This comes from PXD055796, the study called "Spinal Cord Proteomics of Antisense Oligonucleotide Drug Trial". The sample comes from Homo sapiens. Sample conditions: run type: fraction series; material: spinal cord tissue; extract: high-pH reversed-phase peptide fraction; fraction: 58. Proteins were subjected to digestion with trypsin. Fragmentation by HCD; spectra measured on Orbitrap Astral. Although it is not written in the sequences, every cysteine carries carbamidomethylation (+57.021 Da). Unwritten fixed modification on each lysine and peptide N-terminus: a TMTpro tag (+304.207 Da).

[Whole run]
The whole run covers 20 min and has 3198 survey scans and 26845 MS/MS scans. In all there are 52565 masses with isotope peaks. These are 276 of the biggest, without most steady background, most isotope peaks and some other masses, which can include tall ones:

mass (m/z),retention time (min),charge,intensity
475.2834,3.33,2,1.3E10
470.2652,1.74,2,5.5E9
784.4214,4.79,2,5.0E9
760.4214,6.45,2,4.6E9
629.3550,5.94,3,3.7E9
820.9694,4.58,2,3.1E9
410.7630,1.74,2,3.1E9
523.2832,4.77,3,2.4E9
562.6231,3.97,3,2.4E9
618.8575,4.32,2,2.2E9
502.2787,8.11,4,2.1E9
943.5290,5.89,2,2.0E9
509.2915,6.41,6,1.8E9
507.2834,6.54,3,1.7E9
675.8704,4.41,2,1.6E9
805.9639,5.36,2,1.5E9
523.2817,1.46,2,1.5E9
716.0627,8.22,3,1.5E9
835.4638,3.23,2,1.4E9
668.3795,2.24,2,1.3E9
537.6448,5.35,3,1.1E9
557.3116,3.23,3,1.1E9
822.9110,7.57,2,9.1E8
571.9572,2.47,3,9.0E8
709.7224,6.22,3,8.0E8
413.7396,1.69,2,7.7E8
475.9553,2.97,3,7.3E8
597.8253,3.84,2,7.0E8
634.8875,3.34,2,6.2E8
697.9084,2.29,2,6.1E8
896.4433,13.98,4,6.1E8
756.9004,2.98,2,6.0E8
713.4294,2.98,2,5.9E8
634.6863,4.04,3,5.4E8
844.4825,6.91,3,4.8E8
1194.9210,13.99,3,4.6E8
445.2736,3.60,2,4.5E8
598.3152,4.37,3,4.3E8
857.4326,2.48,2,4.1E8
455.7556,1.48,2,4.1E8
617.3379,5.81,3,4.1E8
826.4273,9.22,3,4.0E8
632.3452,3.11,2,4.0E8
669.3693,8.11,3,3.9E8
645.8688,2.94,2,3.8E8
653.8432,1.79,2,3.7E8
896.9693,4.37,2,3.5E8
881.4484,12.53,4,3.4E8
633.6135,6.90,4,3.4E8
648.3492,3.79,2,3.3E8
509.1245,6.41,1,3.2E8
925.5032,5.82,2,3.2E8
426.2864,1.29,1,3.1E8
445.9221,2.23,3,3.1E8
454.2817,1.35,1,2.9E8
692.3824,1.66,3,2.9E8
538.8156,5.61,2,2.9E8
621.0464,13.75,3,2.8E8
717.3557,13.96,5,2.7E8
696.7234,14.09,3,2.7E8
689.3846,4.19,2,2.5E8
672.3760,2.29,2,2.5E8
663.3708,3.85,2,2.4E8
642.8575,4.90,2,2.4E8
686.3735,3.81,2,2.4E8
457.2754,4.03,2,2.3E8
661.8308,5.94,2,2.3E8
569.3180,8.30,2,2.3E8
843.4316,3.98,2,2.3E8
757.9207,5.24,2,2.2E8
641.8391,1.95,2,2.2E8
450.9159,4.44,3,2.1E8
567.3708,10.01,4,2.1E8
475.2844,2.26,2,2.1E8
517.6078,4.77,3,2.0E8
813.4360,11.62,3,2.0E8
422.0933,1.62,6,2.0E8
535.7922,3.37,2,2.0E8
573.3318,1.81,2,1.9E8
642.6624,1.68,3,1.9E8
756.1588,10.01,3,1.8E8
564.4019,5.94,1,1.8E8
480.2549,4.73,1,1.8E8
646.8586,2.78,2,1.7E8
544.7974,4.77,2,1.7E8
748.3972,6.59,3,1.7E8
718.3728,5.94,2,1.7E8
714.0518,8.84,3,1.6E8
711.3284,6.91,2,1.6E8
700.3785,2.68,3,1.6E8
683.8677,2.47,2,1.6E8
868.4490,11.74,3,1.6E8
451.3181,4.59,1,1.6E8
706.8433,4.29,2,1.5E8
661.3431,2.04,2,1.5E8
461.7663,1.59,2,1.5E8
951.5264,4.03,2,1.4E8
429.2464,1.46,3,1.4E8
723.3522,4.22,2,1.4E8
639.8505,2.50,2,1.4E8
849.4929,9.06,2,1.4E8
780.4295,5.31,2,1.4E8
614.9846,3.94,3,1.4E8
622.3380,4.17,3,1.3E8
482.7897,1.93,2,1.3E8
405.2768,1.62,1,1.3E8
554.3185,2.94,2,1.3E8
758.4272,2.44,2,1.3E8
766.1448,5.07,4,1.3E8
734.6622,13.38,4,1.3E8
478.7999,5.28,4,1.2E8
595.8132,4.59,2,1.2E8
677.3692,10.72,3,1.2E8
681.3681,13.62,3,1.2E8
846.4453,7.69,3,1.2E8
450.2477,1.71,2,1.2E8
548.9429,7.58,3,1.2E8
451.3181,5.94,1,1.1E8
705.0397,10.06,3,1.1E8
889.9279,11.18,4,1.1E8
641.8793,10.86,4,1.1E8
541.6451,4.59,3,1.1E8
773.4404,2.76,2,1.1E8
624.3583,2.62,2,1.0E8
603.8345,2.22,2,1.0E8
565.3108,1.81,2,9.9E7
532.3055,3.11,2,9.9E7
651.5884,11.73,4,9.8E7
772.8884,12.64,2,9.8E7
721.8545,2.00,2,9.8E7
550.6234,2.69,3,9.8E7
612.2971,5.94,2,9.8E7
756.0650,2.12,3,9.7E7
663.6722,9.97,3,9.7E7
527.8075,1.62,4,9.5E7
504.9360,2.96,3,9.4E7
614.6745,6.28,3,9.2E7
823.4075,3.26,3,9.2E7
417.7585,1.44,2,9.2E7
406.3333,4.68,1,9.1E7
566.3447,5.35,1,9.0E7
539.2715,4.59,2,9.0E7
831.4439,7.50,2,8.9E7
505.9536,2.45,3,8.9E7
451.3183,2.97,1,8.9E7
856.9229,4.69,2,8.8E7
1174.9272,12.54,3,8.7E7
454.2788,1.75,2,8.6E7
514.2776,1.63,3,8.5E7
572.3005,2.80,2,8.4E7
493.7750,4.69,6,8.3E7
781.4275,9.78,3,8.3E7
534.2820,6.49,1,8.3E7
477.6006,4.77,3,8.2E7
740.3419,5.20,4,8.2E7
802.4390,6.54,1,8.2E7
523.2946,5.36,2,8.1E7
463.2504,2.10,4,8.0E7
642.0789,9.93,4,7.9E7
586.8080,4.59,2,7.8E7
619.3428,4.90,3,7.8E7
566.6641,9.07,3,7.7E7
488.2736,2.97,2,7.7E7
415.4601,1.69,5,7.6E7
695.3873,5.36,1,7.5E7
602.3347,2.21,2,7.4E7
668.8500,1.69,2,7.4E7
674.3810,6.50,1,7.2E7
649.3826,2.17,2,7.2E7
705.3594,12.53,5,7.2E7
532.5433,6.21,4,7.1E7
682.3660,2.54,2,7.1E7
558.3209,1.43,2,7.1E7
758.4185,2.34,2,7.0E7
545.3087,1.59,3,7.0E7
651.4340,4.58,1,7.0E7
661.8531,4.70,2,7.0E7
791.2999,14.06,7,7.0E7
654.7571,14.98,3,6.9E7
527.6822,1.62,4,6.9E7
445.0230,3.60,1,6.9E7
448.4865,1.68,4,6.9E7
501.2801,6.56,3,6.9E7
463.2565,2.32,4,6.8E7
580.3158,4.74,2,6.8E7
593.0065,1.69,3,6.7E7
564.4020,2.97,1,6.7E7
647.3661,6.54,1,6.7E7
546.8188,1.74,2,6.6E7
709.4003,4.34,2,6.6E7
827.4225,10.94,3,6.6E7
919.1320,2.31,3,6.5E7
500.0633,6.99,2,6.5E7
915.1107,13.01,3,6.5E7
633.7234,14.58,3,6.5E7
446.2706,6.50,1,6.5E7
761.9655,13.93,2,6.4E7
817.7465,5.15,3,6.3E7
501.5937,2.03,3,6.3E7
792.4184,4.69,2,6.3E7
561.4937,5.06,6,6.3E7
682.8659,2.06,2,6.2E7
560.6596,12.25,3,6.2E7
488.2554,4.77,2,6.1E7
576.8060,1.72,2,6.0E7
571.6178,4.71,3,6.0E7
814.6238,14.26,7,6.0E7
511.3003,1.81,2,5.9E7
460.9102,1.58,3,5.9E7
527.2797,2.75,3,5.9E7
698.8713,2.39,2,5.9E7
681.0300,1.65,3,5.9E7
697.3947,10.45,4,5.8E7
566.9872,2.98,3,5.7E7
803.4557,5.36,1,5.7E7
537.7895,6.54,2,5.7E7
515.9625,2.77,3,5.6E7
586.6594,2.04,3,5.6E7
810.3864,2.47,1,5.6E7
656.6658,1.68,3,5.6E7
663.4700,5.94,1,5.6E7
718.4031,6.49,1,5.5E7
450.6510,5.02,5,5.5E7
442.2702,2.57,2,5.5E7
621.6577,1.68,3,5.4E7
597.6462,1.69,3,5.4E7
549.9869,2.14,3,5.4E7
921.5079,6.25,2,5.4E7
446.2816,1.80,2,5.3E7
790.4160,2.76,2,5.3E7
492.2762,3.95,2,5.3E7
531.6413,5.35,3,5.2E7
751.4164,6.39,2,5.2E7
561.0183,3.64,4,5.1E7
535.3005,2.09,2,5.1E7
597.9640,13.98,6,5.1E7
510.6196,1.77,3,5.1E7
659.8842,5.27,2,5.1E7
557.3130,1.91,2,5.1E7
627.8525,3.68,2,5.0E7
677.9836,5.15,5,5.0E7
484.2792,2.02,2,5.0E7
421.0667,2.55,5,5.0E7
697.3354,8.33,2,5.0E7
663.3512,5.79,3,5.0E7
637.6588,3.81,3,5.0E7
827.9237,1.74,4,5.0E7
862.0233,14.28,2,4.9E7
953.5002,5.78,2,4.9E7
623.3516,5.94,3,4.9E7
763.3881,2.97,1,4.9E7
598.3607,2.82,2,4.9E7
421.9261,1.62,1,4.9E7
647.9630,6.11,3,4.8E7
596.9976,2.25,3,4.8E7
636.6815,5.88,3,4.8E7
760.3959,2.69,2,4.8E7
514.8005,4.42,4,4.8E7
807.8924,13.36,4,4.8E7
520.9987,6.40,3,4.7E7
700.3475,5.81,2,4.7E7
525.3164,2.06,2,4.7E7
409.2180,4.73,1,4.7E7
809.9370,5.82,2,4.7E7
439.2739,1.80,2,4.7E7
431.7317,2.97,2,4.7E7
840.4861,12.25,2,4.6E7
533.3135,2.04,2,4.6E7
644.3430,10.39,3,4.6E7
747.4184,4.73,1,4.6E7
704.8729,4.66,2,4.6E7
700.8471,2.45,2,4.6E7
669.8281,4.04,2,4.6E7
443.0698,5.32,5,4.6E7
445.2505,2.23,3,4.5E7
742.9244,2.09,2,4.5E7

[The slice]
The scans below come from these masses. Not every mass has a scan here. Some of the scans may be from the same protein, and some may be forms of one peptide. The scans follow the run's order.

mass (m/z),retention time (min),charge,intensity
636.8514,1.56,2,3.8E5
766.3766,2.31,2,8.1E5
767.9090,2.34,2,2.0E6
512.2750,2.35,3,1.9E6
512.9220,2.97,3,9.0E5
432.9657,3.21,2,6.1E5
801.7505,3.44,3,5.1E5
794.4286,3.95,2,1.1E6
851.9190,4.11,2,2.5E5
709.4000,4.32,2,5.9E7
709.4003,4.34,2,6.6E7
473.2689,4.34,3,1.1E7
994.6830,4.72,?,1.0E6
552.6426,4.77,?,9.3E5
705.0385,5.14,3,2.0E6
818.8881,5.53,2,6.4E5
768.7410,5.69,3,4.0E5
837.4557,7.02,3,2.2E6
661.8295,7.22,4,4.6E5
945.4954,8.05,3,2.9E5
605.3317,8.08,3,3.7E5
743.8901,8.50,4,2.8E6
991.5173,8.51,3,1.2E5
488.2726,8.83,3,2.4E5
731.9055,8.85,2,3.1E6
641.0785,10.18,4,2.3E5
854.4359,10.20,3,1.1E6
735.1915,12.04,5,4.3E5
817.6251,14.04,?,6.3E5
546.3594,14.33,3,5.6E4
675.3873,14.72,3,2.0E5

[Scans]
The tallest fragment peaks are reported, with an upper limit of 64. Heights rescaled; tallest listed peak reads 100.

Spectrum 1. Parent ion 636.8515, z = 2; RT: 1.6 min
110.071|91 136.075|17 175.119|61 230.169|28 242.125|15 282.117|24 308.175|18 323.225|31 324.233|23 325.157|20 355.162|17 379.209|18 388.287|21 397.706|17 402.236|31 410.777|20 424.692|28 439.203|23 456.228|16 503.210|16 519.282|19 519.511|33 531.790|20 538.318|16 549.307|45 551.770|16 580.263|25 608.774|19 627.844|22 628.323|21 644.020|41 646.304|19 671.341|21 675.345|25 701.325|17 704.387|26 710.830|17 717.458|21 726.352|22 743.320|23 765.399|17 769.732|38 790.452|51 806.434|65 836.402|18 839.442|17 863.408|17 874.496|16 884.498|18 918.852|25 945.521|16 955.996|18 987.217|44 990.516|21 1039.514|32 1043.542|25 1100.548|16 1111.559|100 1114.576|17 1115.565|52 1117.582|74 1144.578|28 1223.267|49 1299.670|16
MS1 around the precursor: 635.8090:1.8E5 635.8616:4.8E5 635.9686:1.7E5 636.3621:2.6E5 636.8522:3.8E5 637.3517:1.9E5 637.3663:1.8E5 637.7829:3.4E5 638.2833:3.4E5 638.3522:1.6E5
Match: EGNVLGHSR
Estimated confidence: 75%
From: Sideroflexin-4 (SFXN4, Q6P4A7), if the peptide is right
Peak assignments: [(175.12, "y1"), (456.23, "y4"), (839.44, "y8"), (704.39, "b4"), (874.50, "b6"), (439.20, "y4-NH3"), (765.40, "y7-NH3"), (627.84, "prec-H2O 2+"), (110.07, "imm H")]

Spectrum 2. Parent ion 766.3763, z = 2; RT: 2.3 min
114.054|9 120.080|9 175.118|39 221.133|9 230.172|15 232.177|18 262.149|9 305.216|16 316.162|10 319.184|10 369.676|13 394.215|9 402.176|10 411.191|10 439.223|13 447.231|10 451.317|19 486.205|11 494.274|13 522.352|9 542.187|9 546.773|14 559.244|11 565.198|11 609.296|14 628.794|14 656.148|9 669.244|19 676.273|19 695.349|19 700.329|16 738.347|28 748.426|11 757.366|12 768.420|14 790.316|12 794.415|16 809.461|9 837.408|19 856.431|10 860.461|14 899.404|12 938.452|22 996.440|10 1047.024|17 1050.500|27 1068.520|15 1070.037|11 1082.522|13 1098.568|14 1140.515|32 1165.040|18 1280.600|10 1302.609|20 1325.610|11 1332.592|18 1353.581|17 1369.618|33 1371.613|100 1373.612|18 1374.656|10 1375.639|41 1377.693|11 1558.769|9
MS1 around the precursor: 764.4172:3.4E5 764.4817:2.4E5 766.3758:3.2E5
Match: SGCEVTFNGTR
Estimated confidence: 99%
From: Transmembrane protein 143 (TMEM143, Q96AN5)
Peak assignments: [(175.12, "y1"), (447.23, "y4"), (695.35, "y6"), (794.42, "y7"), (1140.52, "y10"), (609.30, "b3"), (738.35, "b4"), (837.41, "b5"), (938.45, "b6"), (316.16, "y3-NH3"), (757.37, "prec-H2O 2+"), (120.08, "imm F"), (305.22, "intact tag")]

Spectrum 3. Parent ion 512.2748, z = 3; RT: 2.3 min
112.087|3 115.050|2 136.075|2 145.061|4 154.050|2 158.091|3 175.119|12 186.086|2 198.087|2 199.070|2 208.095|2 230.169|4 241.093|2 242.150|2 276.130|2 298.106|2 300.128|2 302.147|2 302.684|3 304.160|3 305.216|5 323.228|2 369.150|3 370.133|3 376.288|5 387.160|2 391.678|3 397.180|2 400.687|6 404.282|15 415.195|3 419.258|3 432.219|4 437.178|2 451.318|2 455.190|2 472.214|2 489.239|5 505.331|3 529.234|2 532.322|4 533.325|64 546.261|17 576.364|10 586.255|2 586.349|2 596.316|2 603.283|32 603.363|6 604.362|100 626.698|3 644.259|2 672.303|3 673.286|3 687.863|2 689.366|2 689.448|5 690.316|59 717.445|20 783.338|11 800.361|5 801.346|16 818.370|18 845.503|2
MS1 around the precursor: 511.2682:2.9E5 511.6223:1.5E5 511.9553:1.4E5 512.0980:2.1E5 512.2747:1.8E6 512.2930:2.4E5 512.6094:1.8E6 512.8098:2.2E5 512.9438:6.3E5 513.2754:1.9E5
Match: VEALQSGGGQER
Estimated confidence: 99%
From: Cysteine desulfurase (NFS1, Q9Y697)
Peak assignments: [(175.12, "y1"), (304.16, "y2"), (432.22, "y3"), (489.24, "y4"), (546.26, "y5"), (603.28, "y6"), (302.15, "y6 2+"), (690.32, "y7"), (818.37, "y8"), (404.28, "b1"), (533.33, "b2"), (604.36, "b3"), (717.45, "b4"), (845.50, "b5"), (158.09, "y1-NH3"), (415.20, "y3-NH3"), (472.21, "y4-NH3"), (529.23, "y5-NH3"), (586.26, "y6-NH3"), (672.30, "y7-H2O"), (673.29, "y7-NH3"), (800.36, "y8-H2O"), (801.35, "y8-NH3"), (400.69, "y8-H2O 2+"), (586.35, "b3-H2O"), (376.29, "a1"), (505.33, "a2"), (576.36, "a3"), (689.45, "a4"), (115.05, "GG internal"), (145.06, "SG internal"), (186.09, "GQ internal"), (242.15, "LQ internal"), (300.13, "GGGQ internal"), (112.09, "imm R-NH3"), (305.22, "intact tag")]

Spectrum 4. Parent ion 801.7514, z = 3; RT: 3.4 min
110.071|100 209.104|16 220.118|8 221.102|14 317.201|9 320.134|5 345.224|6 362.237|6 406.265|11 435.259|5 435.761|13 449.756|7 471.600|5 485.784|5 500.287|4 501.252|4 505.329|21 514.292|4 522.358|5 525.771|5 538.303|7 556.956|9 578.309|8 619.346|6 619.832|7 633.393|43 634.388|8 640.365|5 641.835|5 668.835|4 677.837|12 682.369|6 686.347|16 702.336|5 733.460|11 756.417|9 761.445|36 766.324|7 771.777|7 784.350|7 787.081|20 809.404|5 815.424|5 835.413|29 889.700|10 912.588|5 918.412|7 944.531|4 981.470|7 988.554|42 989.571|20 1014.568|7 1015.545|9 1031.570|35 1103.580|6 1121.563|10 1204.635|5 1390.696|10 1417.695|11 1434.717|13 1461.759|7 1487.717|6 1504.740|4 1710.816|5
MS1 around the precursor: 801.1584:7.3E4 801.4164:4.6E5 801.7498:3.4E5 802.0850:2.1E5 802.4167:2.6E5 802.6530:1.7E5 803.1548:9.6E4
Match: TVQQHAGETDPVTTMRAVR with an M+2 precursor
Estimated confidence: 55%
From: Hydroxyacylglutathione hydrolase, mitochondrial (HAGH, Q16775), if the peptide is right
Peak assignments: [(345.22, "y3"), (406.27, "b1"), (505.33, "b2"), (633.39, "b3"), (761.45, "b4"), (449.76, "b5 2+"), (578.31, "b8 2+"), (686.35, "b10 2+"), (619.83, "b9-H2O 2+"), (677.84, "b10-NH3 2+"), (110.07, "imm H")]

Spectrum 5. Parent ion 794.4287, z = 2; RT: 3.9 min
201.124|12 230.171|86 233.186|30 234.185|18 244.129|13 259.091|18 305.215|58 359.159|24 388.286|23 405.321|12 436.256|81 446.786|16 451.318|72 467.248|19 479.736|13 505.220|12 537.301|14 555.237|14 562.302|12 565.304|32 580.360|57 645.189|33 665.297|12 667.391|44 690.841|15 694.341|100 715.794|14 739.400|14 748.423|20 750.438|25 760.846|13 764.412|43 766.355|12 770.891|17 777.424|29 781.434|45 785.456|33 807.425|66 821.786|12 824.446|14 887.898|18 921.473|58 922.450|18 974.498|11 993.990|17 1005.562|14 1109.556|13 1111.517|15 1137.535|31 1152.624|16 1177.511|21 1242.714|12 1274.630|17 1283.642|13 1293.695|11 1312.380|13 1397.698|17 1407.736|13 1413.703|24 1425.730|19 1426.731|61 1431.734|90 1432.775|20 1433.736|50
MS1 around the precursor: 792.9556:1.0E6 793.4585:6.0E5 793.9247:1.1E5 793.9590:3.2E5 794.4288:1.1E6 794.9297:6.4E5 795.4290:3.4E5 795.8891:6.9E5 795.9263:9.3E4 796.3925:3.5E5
Match: MEELNSEK
Estimated confidence: 99%
From: Glycogen debranching enzyme (AGL, P35573)
Peak assignments: [(451.32, "y1"), (580.36, "y2"), (667.39, "y3"), (781.43, "y4"), (1152.62, "y7"), (436.26, "b1"), (565.30, "b2"), (694.34, "b3"), (807.43, "b4"), (921.47, "b5"), (1137.54, "b7"), (764.41, "y4-NH3"), (1005.56, "y6-H2O"), (537.30, "a2"), (305.22, "intact tag")]

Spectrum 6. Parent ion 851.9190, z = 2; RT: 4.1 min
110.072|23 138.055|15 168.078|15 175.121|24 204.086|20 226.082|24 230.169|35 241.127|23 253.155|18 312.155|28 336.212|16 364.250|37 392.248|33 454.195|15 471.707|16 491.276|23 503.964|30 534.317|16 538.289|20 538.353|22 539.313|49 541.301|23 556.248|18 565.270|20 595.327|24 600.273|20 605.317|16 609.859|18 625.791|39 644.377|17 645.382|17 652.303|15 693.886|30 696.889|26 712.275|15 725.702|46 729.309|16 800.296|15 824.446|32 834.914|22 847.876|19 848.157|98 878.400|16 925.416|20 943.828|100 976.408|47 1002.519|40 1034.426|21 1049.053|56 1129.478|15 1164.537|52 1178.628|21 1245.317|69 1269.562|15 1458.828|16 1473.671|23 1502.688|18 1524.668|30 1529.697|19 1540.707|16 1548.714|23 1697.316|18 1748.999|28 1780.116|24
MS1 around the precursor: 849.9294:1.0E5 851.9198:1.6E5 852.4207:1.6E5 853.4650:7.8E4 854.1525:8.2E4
Match: SFPSTANEENFR
Estimated confidence: 65%
From: Tensin-1 (TNS1, Q9HBL0), if the peptide is right
Peak assignments: [(175.12, "y1"), (565.27, "y4"), (1164.54, "y10"), (392.25, "b1"), (539.31, "b2"), (824.45, "b5"), (364.25, "a1")]

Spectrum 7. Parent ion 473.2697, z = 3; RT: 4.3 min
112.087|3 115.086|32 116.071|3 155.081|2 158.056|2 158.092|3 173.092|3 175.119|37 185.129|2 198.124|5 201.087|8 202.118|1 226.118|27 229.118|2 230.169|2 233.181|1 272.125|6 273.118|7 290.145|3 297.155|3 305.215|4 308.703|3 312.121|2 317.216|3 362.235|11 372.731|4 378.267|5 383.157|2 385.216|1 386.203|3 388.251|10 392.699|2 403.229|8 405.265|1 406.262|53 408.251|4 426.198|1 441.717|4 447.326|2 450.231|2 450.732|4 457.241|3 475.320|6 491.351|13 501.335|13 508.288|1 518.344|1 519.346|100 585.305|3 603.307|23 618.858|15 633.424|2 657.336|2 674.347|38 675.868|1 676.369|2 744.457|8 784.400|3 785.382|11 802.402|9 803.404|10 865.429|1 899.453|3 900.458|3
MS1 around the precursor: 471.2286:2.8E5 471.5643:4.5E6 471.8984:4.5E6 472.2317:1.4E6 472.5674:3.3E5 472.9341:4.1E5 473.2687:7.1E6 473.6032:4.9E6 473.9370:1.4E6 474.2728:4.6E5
Match: TLPQAEALDR
Estimated confidence: 99%
From: GTP:AMP phosphotransferase AK3, mitochondrial (AK3, Q9UIJ7)
Peak assignments: [(175.12, "y1"), (290.15, "y2"), (403.23, "y3"), (202.12, "y3 2+"), (603.31, "y5"), (674.35, "y6"), (802.40, "y7"), (899.45, "y8"), (450.23, "y8 2+"), (406.26, "b1"), (519.35, "b2"), (744.46, "b4"), (158.09, "y1-NH3"), (273.12, "y2-NH3"), (385.22, "y3-H2O"), (386.20, "y3-NH3"), (457.24, "y4-NH3"), (585.31, "y5-H2O"), (784.40, "y7-H2O"), (785.38, "y7-NH3"), (392.70, "y7-H2O 2+"), (441.72, "y8-NH3 2+"), (501.34, "b2-H2O"), (378.27, "a1"), (491.35, "a2"), (173.09, "AE-CO internal"), (185.13, "AL internal"), (198.12, "PQ-CO internal"), (201.09, "AE internal"), (226.12, "PQ internal"), (229.12, "LD internal"), (272.13, "AEA internal"), (297.16, "PQA internal"), (426.20, "PQAE internal"), (112.09, "imm R-NH3"), (305.22, "intact tag")]

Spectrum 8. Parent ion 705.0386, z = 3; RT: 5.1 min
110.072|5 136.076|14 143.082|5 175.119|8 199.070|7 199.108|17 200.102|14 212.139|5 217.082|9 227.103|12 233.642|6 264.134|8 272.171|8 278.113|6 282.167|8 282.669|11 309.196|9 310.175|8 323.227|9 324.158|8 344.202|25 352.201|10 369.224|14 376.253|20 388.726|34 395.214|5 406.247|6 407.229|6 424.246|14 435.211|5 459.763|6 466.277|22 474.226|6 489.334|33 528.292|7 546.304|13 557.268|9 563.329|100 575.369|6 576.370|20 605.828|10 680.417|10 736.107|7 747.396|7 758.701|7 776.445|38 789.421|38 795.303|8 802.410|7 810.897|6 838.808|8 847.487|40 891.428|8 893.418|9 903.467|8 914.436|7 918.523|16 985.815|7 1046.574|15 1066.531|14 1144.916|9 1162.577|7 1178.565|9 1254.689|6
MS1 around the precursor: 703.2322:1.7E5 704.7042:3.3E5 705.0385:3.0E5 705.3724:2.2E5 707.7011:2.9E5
Match: ARGGCPGGEATLSQPPPR with an M+1 precursor
Estimated confidence: 30%
From: Transcription factor BTF3 (BTF3, P20290), if the peptide is right
Peak assignments: [(175.12, "y1"), (272.17, "y2"), (369.22, "y3"), (466.28, "y4"), (233.64, "y4 2+"), (376.25, "b1"), (903.47, "b6"), (352.20, "y3-NH3"), (776.45, "y7-H2O"), (388.73, "y7-H2O 2+")]

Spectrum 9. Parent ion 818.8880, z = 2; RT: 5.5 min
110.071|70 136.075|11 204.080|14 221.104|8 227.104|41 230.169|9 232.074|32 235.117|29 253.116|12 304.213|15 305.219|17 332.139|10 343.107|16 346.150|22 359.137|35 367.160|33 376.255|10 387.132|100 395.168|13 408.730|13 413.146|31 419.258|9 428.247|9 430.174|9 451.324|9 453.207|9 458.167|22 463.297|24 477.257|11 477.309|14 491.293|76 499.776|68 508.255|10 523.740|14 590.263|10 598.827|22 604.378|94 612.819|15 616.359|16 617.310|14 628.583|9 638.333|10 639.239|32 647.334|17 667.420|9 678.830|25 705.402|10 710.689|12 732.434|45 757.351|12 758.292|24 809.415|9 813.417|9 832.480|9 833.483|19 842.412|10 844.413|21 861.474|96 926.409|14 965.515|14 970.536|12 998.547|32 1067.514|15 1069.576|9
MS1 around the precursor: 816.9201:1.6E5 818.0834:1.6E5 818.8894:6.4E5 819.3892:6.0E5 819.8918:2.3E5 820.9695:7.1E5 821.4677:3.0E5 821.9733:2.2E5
Match: WIQEHPECAY
Estimated confidence: 99%
From: Glycogen debranching enzyme (AGL, P35573)
Peak assignments: [(253.12, "y2"), (413.15, "y3"), (639.24, "y5"), (491.29, "b1"), (604.38, "b2"), (732.43, "b3"), (861.47, "b4"), (998.55, "b5"), (499.78, "b5 2+"), (612.82, "b7 2+"), (758.29, "y6-H2O"), (463.30, "a1"), (833.48, "a4"), (970.54, "a5"), (204.08, "CA-CO internal"), (227.10, "PE internal"), (232.07, "CA internal"), (235.12, "HP internal"), (387.13, "PEC internal"), (395.17, "QEH internal"), (458.17, "PECA internal"), (110.07, "imm H"), (136.08, "imm Y")]

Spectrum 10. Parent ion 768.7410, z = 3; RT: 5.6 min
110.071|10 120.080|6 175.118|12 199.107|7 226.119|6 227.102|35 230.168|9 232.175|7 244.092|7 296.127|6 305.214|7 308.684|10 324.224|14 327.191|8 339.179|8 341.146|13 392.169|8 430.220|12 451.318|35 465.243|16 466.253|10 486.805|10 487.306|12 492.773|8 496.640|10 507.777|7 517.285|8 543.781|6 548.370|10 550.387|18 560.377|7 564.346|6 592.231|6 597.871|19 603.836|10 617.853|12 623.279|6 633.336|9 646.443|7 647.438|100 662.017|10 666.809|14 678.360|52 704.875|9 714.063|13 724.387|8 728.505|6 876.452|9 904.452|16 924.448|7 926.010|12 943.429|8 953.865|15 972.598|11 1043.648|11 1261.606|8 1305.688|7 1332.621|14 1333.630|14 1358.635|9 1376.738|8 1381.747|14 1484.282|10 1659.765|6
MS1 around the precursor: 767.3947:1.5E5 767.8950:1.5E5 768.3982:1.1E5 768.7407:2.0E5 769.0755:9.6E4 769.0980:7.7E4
Match: CVNPENENAPEVPVK
Estimated confidence: 99%
From: Plexin-A1 (PLXNA1, Q9UIW2)
Peak assignments: [(451.32, "y1"), (550.39, "y2"), (647.44, "y3"), (324.22, "y3 2+"), (972.60, "y6"), (486.81, "y6 2+"), (1043.65, "y7"), (465.24, "b1"), (678.36, "b3"), (904.45, "b5"), (1332.62, "b9"), (876.45, "a5"), (341.15, "NPE internal"), (305.21, "intact tag"), (487.31, "y6 2+ iso1"), (1333.63, "b9 iso1")]

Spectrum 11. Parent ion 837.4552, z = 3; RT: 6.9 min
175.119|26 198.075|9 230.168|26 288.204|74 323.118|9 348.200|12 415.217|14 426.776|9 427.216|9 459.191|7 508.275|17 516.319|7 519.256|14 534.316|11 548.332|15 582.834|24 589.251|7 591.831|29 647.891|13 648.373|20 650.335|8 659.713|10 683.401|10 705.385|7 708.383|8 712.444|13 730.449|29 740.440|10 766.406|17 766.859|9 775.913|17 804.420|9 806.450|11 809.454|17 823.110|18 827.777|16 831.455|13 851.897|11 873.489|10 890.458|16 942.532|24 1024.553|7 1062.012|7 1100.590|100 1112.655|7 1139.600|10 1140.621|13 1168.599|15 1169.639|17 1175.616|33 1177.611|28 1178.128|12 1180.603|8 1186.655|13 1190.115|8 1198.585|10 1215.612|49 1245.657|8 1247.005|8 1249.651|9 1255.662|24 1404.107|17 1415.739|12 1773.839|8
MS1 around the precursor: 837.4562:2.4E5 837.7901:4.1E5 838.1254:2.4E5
Match: KDENSIN(+0.98)GTPDITVEIR
Estimated confidence: 99%
From: Glycogen debranching enzyme (AGL, P35573)
Peak assignments: [(175.12, "y1"), (288.20, "y2"), (516.32, "y4"), (730.45, "y6"), (942.53, "y8"), (1100.59, "y10"), (1215.61, "y11"), (1415.74, "y13"), (708.38, "y13 2+"), (1773.84, "y16"), (426.78, "b2 2+"), (591.83, "b5 2+"), (648.37, "b6 2+"), (712.44, "y6-H2O"), (1198.59, "y11-NH3"), (582.83, "b5-H2O 2+"), (775.91, "b9-H2O 2+"), (831.46, "prec-H2O 3+"), (427.22, "TPDI internal")]

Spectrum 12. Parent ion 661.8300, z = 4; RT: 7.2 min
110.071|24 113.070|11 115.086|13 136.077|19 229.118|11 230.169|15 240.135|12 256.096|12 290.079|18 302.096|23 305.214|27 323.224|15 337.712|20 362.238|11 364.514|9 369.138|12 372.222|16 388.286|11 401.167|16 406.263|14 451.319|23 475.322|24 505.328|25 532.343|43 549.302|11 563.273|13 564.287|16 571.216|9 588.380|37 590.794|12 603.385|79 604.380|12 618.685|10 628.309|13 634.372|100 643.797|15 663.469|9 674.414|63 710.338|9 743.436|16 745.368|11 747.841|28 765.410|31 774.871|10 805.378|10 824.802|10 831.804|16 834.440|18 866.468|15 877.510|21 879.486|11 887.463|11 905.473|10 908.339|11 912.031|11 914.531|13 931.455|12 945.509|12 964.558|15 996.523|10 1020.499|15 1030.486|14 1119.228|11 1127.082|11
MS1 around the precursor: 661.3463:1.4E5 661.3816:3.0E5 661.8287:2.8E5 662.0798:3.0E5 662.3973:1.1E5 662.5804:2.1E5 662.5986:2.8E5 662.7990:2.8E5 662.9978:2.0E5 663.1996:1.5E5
Match: GLGAACEVAQQEMEYDHK
Estimated confidence: 99%
From: Cysteine desulfurase (NFS1, Q9Y697)
Peak assignments: [(451.32, "y1"), (588.38, "y2"), (866.47, "y4"), (628.31, "y7 2+"), (362.24, "b1"), (475.32, "b2"), (532.34, "b3"), (603.39, "b4"), (674.41, "b5"), (834.44, "b6"), (747.84, "y9-NH3 2+"), (110.07, "imm H"), (136.08, "imm Y"), (305.21, "intact tag")]

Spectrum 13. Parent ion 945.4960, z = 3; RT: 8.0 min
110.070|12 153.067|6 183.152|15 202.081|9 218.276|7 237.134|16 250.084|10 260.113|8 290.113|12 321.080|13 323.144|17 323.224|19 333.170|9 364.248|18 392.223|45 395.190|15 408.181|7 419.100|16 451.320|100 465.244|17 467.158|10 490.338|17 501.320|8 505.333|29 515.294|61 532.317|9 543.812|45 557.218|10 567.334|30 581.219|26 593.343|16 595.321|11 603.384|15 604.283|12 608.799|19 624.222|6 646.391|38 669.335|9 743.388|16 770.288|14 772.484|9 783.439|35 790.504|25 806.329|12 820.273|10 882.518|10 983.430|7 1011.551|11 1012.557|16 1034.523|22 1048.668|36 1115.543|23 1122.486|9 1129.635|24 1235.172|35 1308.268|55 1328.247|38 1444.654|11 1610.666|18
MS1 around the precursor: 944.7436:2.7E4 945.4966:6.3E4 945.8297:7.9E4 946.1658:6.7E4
Match: QNVHVFGVEGNSDELDEPIK
Estimated confidence: 90%
From: Threonine synthase-like 2 (THNSL2, Q86YJ6)
Peak assignments: [(451.32, "y1"), (790.50, "y4"), (646.39, "b3"), (783.44, "b4"), (392.22, "b4 2+"), (882.52, "b5"), (515.29, "b6 2+"), (543.81, "b7 2+"), (593.34, "b8 2+"), (743.39, "b11 2+"), (772.48, "y4-H2O"), (1129.64, "y7-H2O"), (1011.55, "b6-H2O"), (1012.56, "b6-NH3"), (110.07, "imm H")]

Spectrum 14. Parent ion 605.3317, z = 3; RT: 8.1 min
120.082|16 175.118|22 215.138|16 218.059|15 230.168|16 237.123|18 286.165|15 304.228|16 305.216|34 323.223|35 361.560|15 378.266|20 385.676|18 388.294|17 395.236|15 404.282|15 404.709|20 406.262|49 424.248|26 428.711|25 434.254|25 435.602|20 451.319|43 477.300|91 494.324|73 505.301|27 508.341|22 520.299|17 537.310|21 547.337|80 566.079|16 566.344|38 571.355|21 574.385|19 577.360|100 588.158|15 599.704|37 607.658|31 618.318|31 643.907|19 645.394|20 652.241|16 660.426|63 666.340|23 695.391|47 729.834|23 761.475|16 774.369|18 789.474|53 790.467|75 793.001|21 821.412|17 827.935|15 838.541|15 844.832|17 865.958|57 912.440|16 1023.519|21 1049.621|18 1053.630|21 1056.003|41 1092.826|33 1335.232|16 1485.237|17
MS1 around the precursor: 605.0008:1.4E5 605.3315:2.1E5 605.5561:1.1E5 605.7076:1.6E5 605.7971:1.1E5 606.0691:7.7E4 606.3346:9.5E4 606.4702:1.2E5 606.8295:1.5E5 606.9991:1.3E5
Match: ELIEIGCEDK
Estimated confidence: 99%
From: DNA mismatch repair protein Mlh1 (MLH1, P40692)
Peak assignments: [(451.32, "y1"), (566.34, "y2"), (695.39, "y3"), (912.44, "y5"), (434.25, "b1"), (547.34, "b2"), (660.43, "b3"), (789.47, "b4"), (406.26, "a1"), (761.48, "a4"), (305.22, "intact tag")]

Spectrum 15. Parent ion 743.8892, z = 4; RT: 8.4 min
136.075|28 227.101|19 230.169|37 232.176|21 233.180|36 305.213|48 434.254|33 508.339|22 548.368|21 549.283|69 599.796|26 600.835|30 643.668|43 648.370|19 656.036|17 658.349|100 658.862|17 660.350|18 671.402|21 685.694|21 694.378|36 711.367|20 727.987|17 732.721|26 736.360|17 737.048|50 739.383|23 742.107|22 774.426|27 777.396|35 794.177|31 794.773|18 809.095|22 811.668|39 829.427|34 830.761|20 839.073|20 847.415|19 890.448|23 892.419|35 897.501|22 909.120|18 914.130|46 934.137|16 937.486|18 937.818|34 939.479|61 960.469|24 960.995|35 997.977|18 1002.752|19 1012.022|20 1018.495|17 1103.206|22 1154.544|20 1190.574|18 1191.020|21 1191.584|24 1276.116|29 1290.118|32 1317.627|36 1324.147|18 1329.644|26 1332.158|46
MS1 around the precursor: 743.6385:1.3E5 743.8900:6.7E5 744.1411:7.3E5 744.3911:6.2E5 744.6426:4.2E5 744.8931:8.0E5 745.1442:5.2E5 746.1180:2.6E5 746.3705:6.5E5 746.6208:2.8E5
Match: EDLDDAFKDDRFPEYGK
Estimated confidence: 99%
From: Tensin-1 (TNS1, Q9HBL0)
Peak assignments: [(508.34, "y2"), (671.40, "y3"), (897.50, "y5"), (600.84, "y7 2+"), (658.35, "y8 2+"), (694.38, "y12 3+"), (732.72, "y13 3+"), (434.25, "b1"), (549.28, "b2"), (777.40, "b4"), (892.42, "b5"), (829.43, "b9 2+"), (643.67, "b11 3+"), (739.38, "prec-H2O 4+"), (136.08, "imm Y"), (305.21, "intact tag")]

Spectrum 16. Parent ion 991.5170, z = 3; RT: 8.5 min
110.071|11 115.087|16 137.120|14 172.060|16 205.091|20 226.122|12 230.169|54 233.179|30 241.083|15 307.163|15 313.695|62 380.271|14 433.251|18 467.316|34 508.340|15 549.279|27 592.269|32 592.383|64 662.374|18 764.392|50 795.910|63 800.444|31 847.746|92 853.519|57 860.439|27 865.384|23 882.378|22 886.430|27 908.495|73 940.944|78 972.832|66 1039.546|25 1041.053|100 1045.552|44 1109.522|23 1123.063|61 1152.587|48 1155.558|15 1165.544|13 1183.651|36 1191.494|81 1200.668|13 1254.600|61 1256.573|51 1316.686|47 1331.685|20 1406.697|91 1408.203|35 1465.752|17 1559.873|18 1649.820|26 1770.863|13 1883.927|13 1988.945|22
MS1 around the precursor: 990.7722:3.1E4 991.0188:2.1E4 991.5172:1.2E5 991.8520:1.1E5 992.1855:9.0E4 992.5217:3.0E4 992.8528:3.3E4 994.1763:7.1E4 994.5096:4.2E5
Match: EDLDDAFKDDRFPEYGK
Estimated confidence: 90%
From: Tensin-1 (TNS1, Q9HBL0)
Peak assignments: [(508.34, "y2"), (800.44, "y4"), (1200.67, "y7"), (1041.05, "y12 2+"), (549.28, "b2"), (662.37, "b3"), (1183.65, "y7-NH3")]

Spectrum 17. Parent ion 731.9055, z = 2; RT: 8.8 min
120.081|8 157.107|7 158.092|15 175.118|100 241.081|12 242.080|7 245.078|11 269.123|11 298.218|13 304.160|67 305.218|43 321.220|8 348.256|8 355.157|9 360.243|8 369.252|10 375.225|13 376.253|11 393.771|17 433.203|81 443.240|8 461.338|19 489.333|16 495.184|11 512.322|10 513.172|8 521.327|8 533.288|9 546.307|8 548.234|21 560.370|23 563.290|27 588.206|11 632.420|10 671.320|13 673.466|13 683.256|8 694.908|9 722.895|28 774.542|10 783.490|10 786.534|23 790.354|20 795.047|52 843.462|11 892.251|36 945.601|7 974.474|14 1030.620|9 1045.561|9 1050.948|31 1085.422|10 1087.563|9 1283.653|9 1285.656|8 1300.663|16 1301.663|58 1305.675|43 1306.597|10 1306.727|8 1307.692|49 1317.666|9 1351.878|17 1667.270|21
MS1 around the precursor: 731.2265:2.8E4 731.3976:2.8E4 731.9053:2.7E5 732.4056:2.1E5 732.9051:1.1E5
Match: ALALLEDEER
Estimated confidence: 99%
From: Extended synaptotagmin-2 (ESYT2, A0FGR8)
Peak assignments: [(175.12, "y1"), (304.16, "y2"), (433.20, "y3"), (548.23, "y4"), (790.35, "y6"), (974.47, "y8"), (1087.56, "y9"), (376.25, "b1"), (489.33, "b2"), (560.37, "b3"), (786.53, "b5"), (157.11, "y1-H2O"), (158.09, "y1-NH3"), (348.26, "a1"), (461.34, "a2"), (722.90, "prec-H2O 2+")]

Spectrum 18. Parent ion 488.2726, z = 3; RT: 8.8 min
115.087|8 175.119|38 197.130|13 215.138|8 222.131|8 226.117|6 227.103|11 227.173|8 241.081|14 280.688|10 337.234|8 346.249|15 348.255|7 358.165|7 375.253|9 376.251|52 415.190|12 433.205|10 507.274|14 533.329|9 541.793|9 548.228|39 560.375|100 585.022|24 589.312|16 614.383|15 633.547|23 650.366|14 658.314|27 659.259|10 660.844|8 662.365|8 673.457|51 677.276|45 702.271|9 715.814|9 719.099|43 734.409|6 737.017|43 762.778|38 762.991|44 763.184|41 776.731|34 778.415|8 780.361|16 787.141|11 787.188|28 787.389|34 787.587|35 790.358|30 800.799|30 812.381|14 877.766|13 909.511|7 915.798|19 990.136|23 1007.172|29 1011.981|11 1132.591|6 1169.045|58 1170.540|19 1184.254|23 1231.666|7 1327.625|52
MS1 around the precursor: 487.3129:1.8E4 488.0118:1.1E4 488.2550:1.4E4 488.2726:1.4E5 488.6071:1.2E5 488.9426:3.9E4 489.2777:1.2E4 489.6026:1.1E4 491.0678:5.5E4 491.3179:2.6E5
Same neutral mass as scan 17, at another charge and at about the same time. Shared peaks include scan 17's b1, b3, y1, y3, y4 and y6.
Match: ALALLEDEER
Estimated confidence: 99%
From: Extended synaptotagmin-2 (ESYT2, A0FGR8)
Peak assignments: [(175.12, "y1"), (433.21, "y3"), (548.23, "y4"), (677.28, "y5"), (790.36, "y6"), (376.25, "b1"), (560.38, "b3"), (673.46, "b4"), (415.19, "y3-H2O"), (659.26, "y5-H2O"), (348.26, "a1")]

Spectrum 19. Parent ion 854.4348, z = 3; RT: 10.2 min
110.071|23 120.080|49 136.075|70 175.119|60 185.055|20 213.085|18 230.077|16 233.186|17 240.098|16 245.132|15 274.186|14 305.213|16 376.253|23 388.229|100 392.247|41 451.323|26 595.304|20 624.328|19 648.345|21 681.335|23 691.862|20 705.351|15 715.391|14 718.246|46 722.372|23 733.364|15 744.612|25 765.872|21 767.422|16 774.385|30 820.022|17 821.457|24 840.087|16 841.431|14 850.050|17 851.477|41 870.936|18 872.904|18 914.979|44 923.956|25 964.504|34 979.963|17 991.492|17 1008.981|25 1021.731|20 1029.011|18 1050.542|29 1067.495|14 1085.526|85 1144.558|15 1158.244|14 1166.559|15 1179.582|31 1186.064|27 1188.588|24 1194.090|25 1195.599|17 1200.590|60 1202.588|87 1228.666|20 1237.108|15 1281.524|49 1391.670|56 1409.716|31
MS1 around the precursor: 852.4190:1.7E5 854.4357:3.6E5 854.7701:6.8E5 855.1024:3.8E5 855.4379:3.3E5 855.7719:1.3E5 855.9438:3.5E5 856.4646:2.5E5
Match: SPPELGERPDELGFVMDNVR
Estimated confidence: 99%
From: Plexin-A1 (PLXNA1, Q9UIW2)
Peak assignments: [(175.12, "y1"), (274.19, "y2"), (388.23, "y3"), (733.36, "y6"), (1050.54, "y9"), (1179.58, "y10"), (1391.67, "y12"), (774.39, "y13 2+"), (923.96, "y16 2+"), (1085.53, "y19 2+"), (392.25, "b1"), (715.39, "b4"), (691.86, "b10 2+"), (841.43, "b13 2+"), (914.98, "b14 2+"), (964.50, "b15 2+"), (1144.56, "b18 2+"), (1194.09, "b19 2+"), (765.87, "y13-NH3 2+"), (979.96, "y17-NH3 2+"), (213.09, "PD internal"), (230.08, "DN internal"), (120.08, "imm F"), (305.21, "intact tag")]

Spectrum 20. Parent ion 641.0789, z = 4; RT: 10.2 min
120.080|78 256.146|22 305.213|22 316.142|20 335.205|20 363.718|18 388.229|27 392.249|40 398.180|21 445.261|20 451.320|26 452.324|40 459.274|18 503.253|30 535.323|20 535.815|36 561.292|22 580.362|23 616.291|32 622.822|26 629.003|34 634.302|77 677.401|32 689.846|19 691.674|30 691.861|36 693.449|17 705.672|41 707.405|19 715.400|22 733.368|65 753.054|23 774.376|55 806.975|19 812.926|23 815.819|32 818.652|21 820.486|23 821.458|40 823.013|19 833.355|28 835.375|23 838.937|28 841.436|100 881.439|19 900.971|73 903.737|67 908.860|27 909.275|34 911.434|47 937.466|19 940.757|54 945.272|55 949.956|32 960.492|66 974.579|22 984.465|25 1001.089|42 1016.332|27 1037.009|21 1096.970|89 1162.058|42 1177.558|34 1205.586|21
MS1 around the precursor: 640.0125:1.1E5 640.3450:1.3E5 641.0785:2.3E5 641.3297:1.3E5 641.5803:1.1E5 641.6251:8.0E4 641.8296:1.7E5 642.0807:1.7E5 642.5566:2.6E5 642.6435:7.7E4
Same neutral mass as scan 19, at another charge and at about the same time. Recurring here: scan 19's b1, b4, b10 2+, b13 2+, y3, y6 and y13 2+.
Match: SPPELGERPDELGFVMDNVR
Estimated confidence: 99%
From: Plexin-A1 (PLXNA1, Q9UIW2)
Peak assignments: [(388.23, "y3"), (503.25, "y4"), (634.30, "y5"), (733.37, "y6"), (937.47, "y8"), (774.38, "y13 2+"), (1037.01, "y18 2+"), (691.67, "y18 3+"), (392.25, "b1"), (715.40, "b4"), (691.86, "b10 2+"), (812.93, "b12 2+"), (841.44, "b13 2+"), (616.29, "y5-H2O"), (120.08, "imm F"), (305.21, "intact tag")]

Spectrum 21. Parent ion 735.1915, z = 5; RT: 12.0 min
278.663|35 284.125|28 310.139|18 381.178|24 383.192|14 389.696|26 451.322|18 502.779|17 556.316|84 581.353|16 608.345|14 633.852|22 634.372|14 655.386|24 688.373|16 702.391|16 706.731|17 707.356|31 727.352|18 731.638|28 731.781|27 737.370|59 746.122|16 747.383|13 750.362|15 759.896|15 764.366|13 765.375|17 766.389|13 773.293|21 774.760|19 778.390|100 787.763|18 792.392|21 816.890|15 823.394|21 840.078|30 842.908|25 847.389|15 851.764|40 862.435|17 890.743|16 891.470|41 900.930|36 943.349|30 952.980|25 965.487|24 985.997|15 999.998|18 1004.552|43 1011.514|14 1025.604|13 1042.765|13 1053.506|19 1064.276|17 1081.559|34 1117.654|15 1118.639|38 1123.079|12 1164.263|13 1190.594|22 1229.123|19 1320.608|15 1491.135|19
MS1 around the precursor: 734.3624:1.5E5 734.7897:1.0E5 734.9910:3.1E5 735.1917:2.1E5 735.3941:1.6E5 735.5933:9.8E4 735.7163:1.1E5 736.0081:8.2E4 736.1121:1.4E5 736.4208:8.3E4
Match: SGEEALIIPPDAVAVDCKDPDDVVPVGQR with an M+2 precursor
Estimated confidence: 90%
From: Integral membrane protein 2B (ITM2B, Q9Y287)
Peak assignments: [(556.32, "y5"), (278.66, "y5 2+"), (655.39, "y6"), (1081.56, "y10"), (851.76, "y21 3+"), (707.36, "b4"), (778.39, "b5"), (891.47, "b6"), (1004.55, "b7"), (1117.65, "b8"), (284.13, "PDA internal"), (310.14, "PPD internal"), (381.18, "PPDA internal"), (383.19, "PDAV internal"), (823.39, "DCKD internal")]

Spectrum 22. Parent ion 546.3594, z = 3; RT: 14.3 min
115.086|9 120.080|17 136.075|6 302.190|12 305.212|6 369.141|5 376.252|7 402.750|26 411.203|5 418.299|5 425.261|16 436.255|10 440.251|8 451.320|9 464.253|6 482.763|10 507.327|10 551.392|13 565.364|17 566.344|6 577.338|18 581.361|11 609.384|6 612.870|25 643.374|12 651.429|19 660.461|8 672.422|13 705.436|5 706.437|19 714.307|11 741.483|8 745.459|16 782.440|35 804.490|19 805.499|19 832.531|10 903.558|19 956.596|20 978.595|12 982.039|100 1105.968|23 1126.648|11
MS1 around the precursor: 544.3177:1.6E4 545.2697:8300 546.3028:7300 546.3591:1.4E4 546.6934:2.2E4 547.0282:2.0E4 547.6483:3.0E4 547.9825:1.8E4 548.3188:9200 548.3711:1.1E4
Match: MVGLVVAIVK
Estimated confidence: 90%
From: Pseudouridylate synthase 1 homolog (PUS1, Q9Y606)
Peak assignments: [(451.32, "y1"), (436.26, "b1"), (705.44, "b4"), (804.49, "b5"), (903.56, "b6"), (956.60, "b7-H2O"), (507.33, "a2"), (305.21, "intact tag"), (805.50, "b5 iso1")]

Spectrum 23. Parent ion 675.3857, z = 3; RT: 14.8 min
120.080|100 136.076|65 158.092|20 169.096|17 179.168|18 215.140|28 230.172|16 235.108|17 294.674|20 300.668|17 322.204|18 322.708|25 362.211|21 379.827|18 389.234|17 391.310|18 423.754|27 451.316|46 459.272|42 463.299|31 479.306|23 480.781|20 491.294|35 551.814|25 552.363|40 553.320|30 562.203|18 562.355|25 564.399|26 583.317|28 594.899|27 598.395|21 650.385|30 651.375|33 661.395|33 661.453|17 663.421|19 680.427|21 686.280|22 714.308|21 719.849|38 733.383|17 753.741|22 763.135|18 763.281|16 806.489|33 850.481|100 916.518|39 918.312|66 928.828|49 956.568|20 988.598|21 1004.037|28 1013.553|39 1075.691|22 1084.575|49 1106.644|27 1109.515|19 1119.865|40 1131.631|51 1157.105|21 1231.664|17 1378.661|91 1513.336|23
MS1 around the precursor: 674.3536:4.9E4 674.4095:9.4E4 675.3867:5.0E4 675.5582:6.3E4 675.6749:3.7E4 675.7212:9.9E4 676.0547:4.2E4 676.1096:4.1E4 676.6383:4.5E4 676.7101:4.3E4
Match: WPYVYAFLQTK
Estimated confidence: 99%
From: GTP:AMP phosphotransferase AK3, mitochondrial (AK3, Q9UIJ7)
Peak assignments: [(451.32, "y1"), (552.36, "y2"), (680.43, "y3"), (491.29, "b1"), (850.48, "b4"), (1013.55, "b5"), (1084.58, "b6"), (1231.66, "b7"), (463.30, "a1"), (120.08, "imm F"), (136.08, "imm Y")]

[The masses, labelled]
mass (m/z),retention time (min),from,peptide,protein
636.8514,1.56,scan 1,EGNVLGHSR (uncertain),"SFXN4, if the peptide is right"
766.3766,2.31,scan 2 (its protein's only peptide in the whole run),SGCEVTFNGTR,TMEM143 (rests on one peptide)
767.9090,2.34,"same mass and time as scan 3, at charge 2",VEALQSGGGQER,NFS1
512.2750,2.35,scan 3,VEALQSGGGQER,NFS1
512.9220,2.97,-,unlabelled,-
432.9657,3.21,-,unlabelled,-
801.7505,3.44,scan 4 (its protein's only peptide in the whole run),TVQQHAGETDPVTTMRAVR with an M+2 precursor (uncertain),"HAGH, if the peptide is right (rests on one peptide)"
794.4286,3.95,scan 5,MEELNSEK,AGL
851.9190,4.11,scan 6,SFPSTANEENFR (uncertain),"TNS1, if the peptide is right"
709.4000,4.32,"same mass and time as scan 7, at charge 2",TLPQAEALDR,AK3
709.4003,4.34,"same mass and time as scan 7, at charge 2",TLPQAEALDR,AK3
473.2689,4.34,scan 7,TLPQAEALDR,AK3
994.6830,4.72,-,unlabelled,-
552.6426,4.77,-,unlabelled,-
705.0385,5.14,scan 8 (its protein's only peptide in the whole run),ARGGCPGGEATLSQPPPR with an M+1 precursor (only a guess),"BTF3, if the peptide is right (rests on one peptide)"
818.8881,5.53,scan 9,WIQEHPECAY,AGL
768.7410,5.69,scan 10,CVNPENENAPEVPVK,PLXNA1
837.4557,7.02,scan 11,KDENSIN(+0.98)GTPDITVEIR,AGL
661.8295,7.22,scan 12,GLGAACEVAQQEMEYDHK,NFS1
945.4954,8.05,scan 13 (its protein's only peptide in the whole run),QNVHVFGVEGNSDELDEPIK,THNSL2 (rests on one peptide)
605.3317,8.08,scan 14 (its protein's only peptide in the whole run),ELIEIGCEDK,MLH1 (rests on one peptide)
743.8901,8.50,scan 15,EDLDDAFKDDRFPEYGK,TNS1
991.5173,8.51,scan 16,EDLDDAFKDDRFPEYGK,TNS1
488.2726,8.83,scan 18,ALALLEDEER,ESYT2
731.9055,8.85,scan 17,ALALLEDEER,ESYT2
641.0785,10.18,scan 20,SPPELGERPDELGFVMDNVR,PLXNA1
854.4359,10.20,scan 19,SPPELGERPDELGFVMDNVR,PLXNA1
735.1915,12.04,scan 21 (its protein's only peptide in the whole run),SGEEALIIPPDAVAVDCKDPDDVVPVGQR with an M+2 precursor,ITM2B (rests on one peptide)
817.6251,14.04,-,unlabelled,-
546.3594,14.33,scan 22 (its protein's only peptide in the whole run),MVGLVVAIVK,PUS1 (rests on one peptide)
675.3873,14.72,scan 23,WPYVYAFLQTK,AK3

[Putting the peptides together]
- Scans 3 and 12: 2 peptides of Cysteine desulfurase (NFS1, Q9Y697). These scans cover residues 278-289 and 303-320 of its 457 residues.
- Scans 5, 9 and 11: 3 peptides of Glycogen debranching enzyme (AGL, P35573). These scans cover residues 227-236, 378-385 and 791-807 of its 1532 residues.
- Scans 7 and 23: 2 peptides of GTP:AMP phosphotransferase AK3, mitochondrial (AK3, Q9UIJ7). These scans cover residues 95-104 and 205-215 of its 227 residues.
- Scans 10, 19 and 20: 2 peptides of Plexin-A1 (PLXNA1, Q9UIW2). These scans cover residues 1115-1134 and 1507-1521 of its 1896 residues.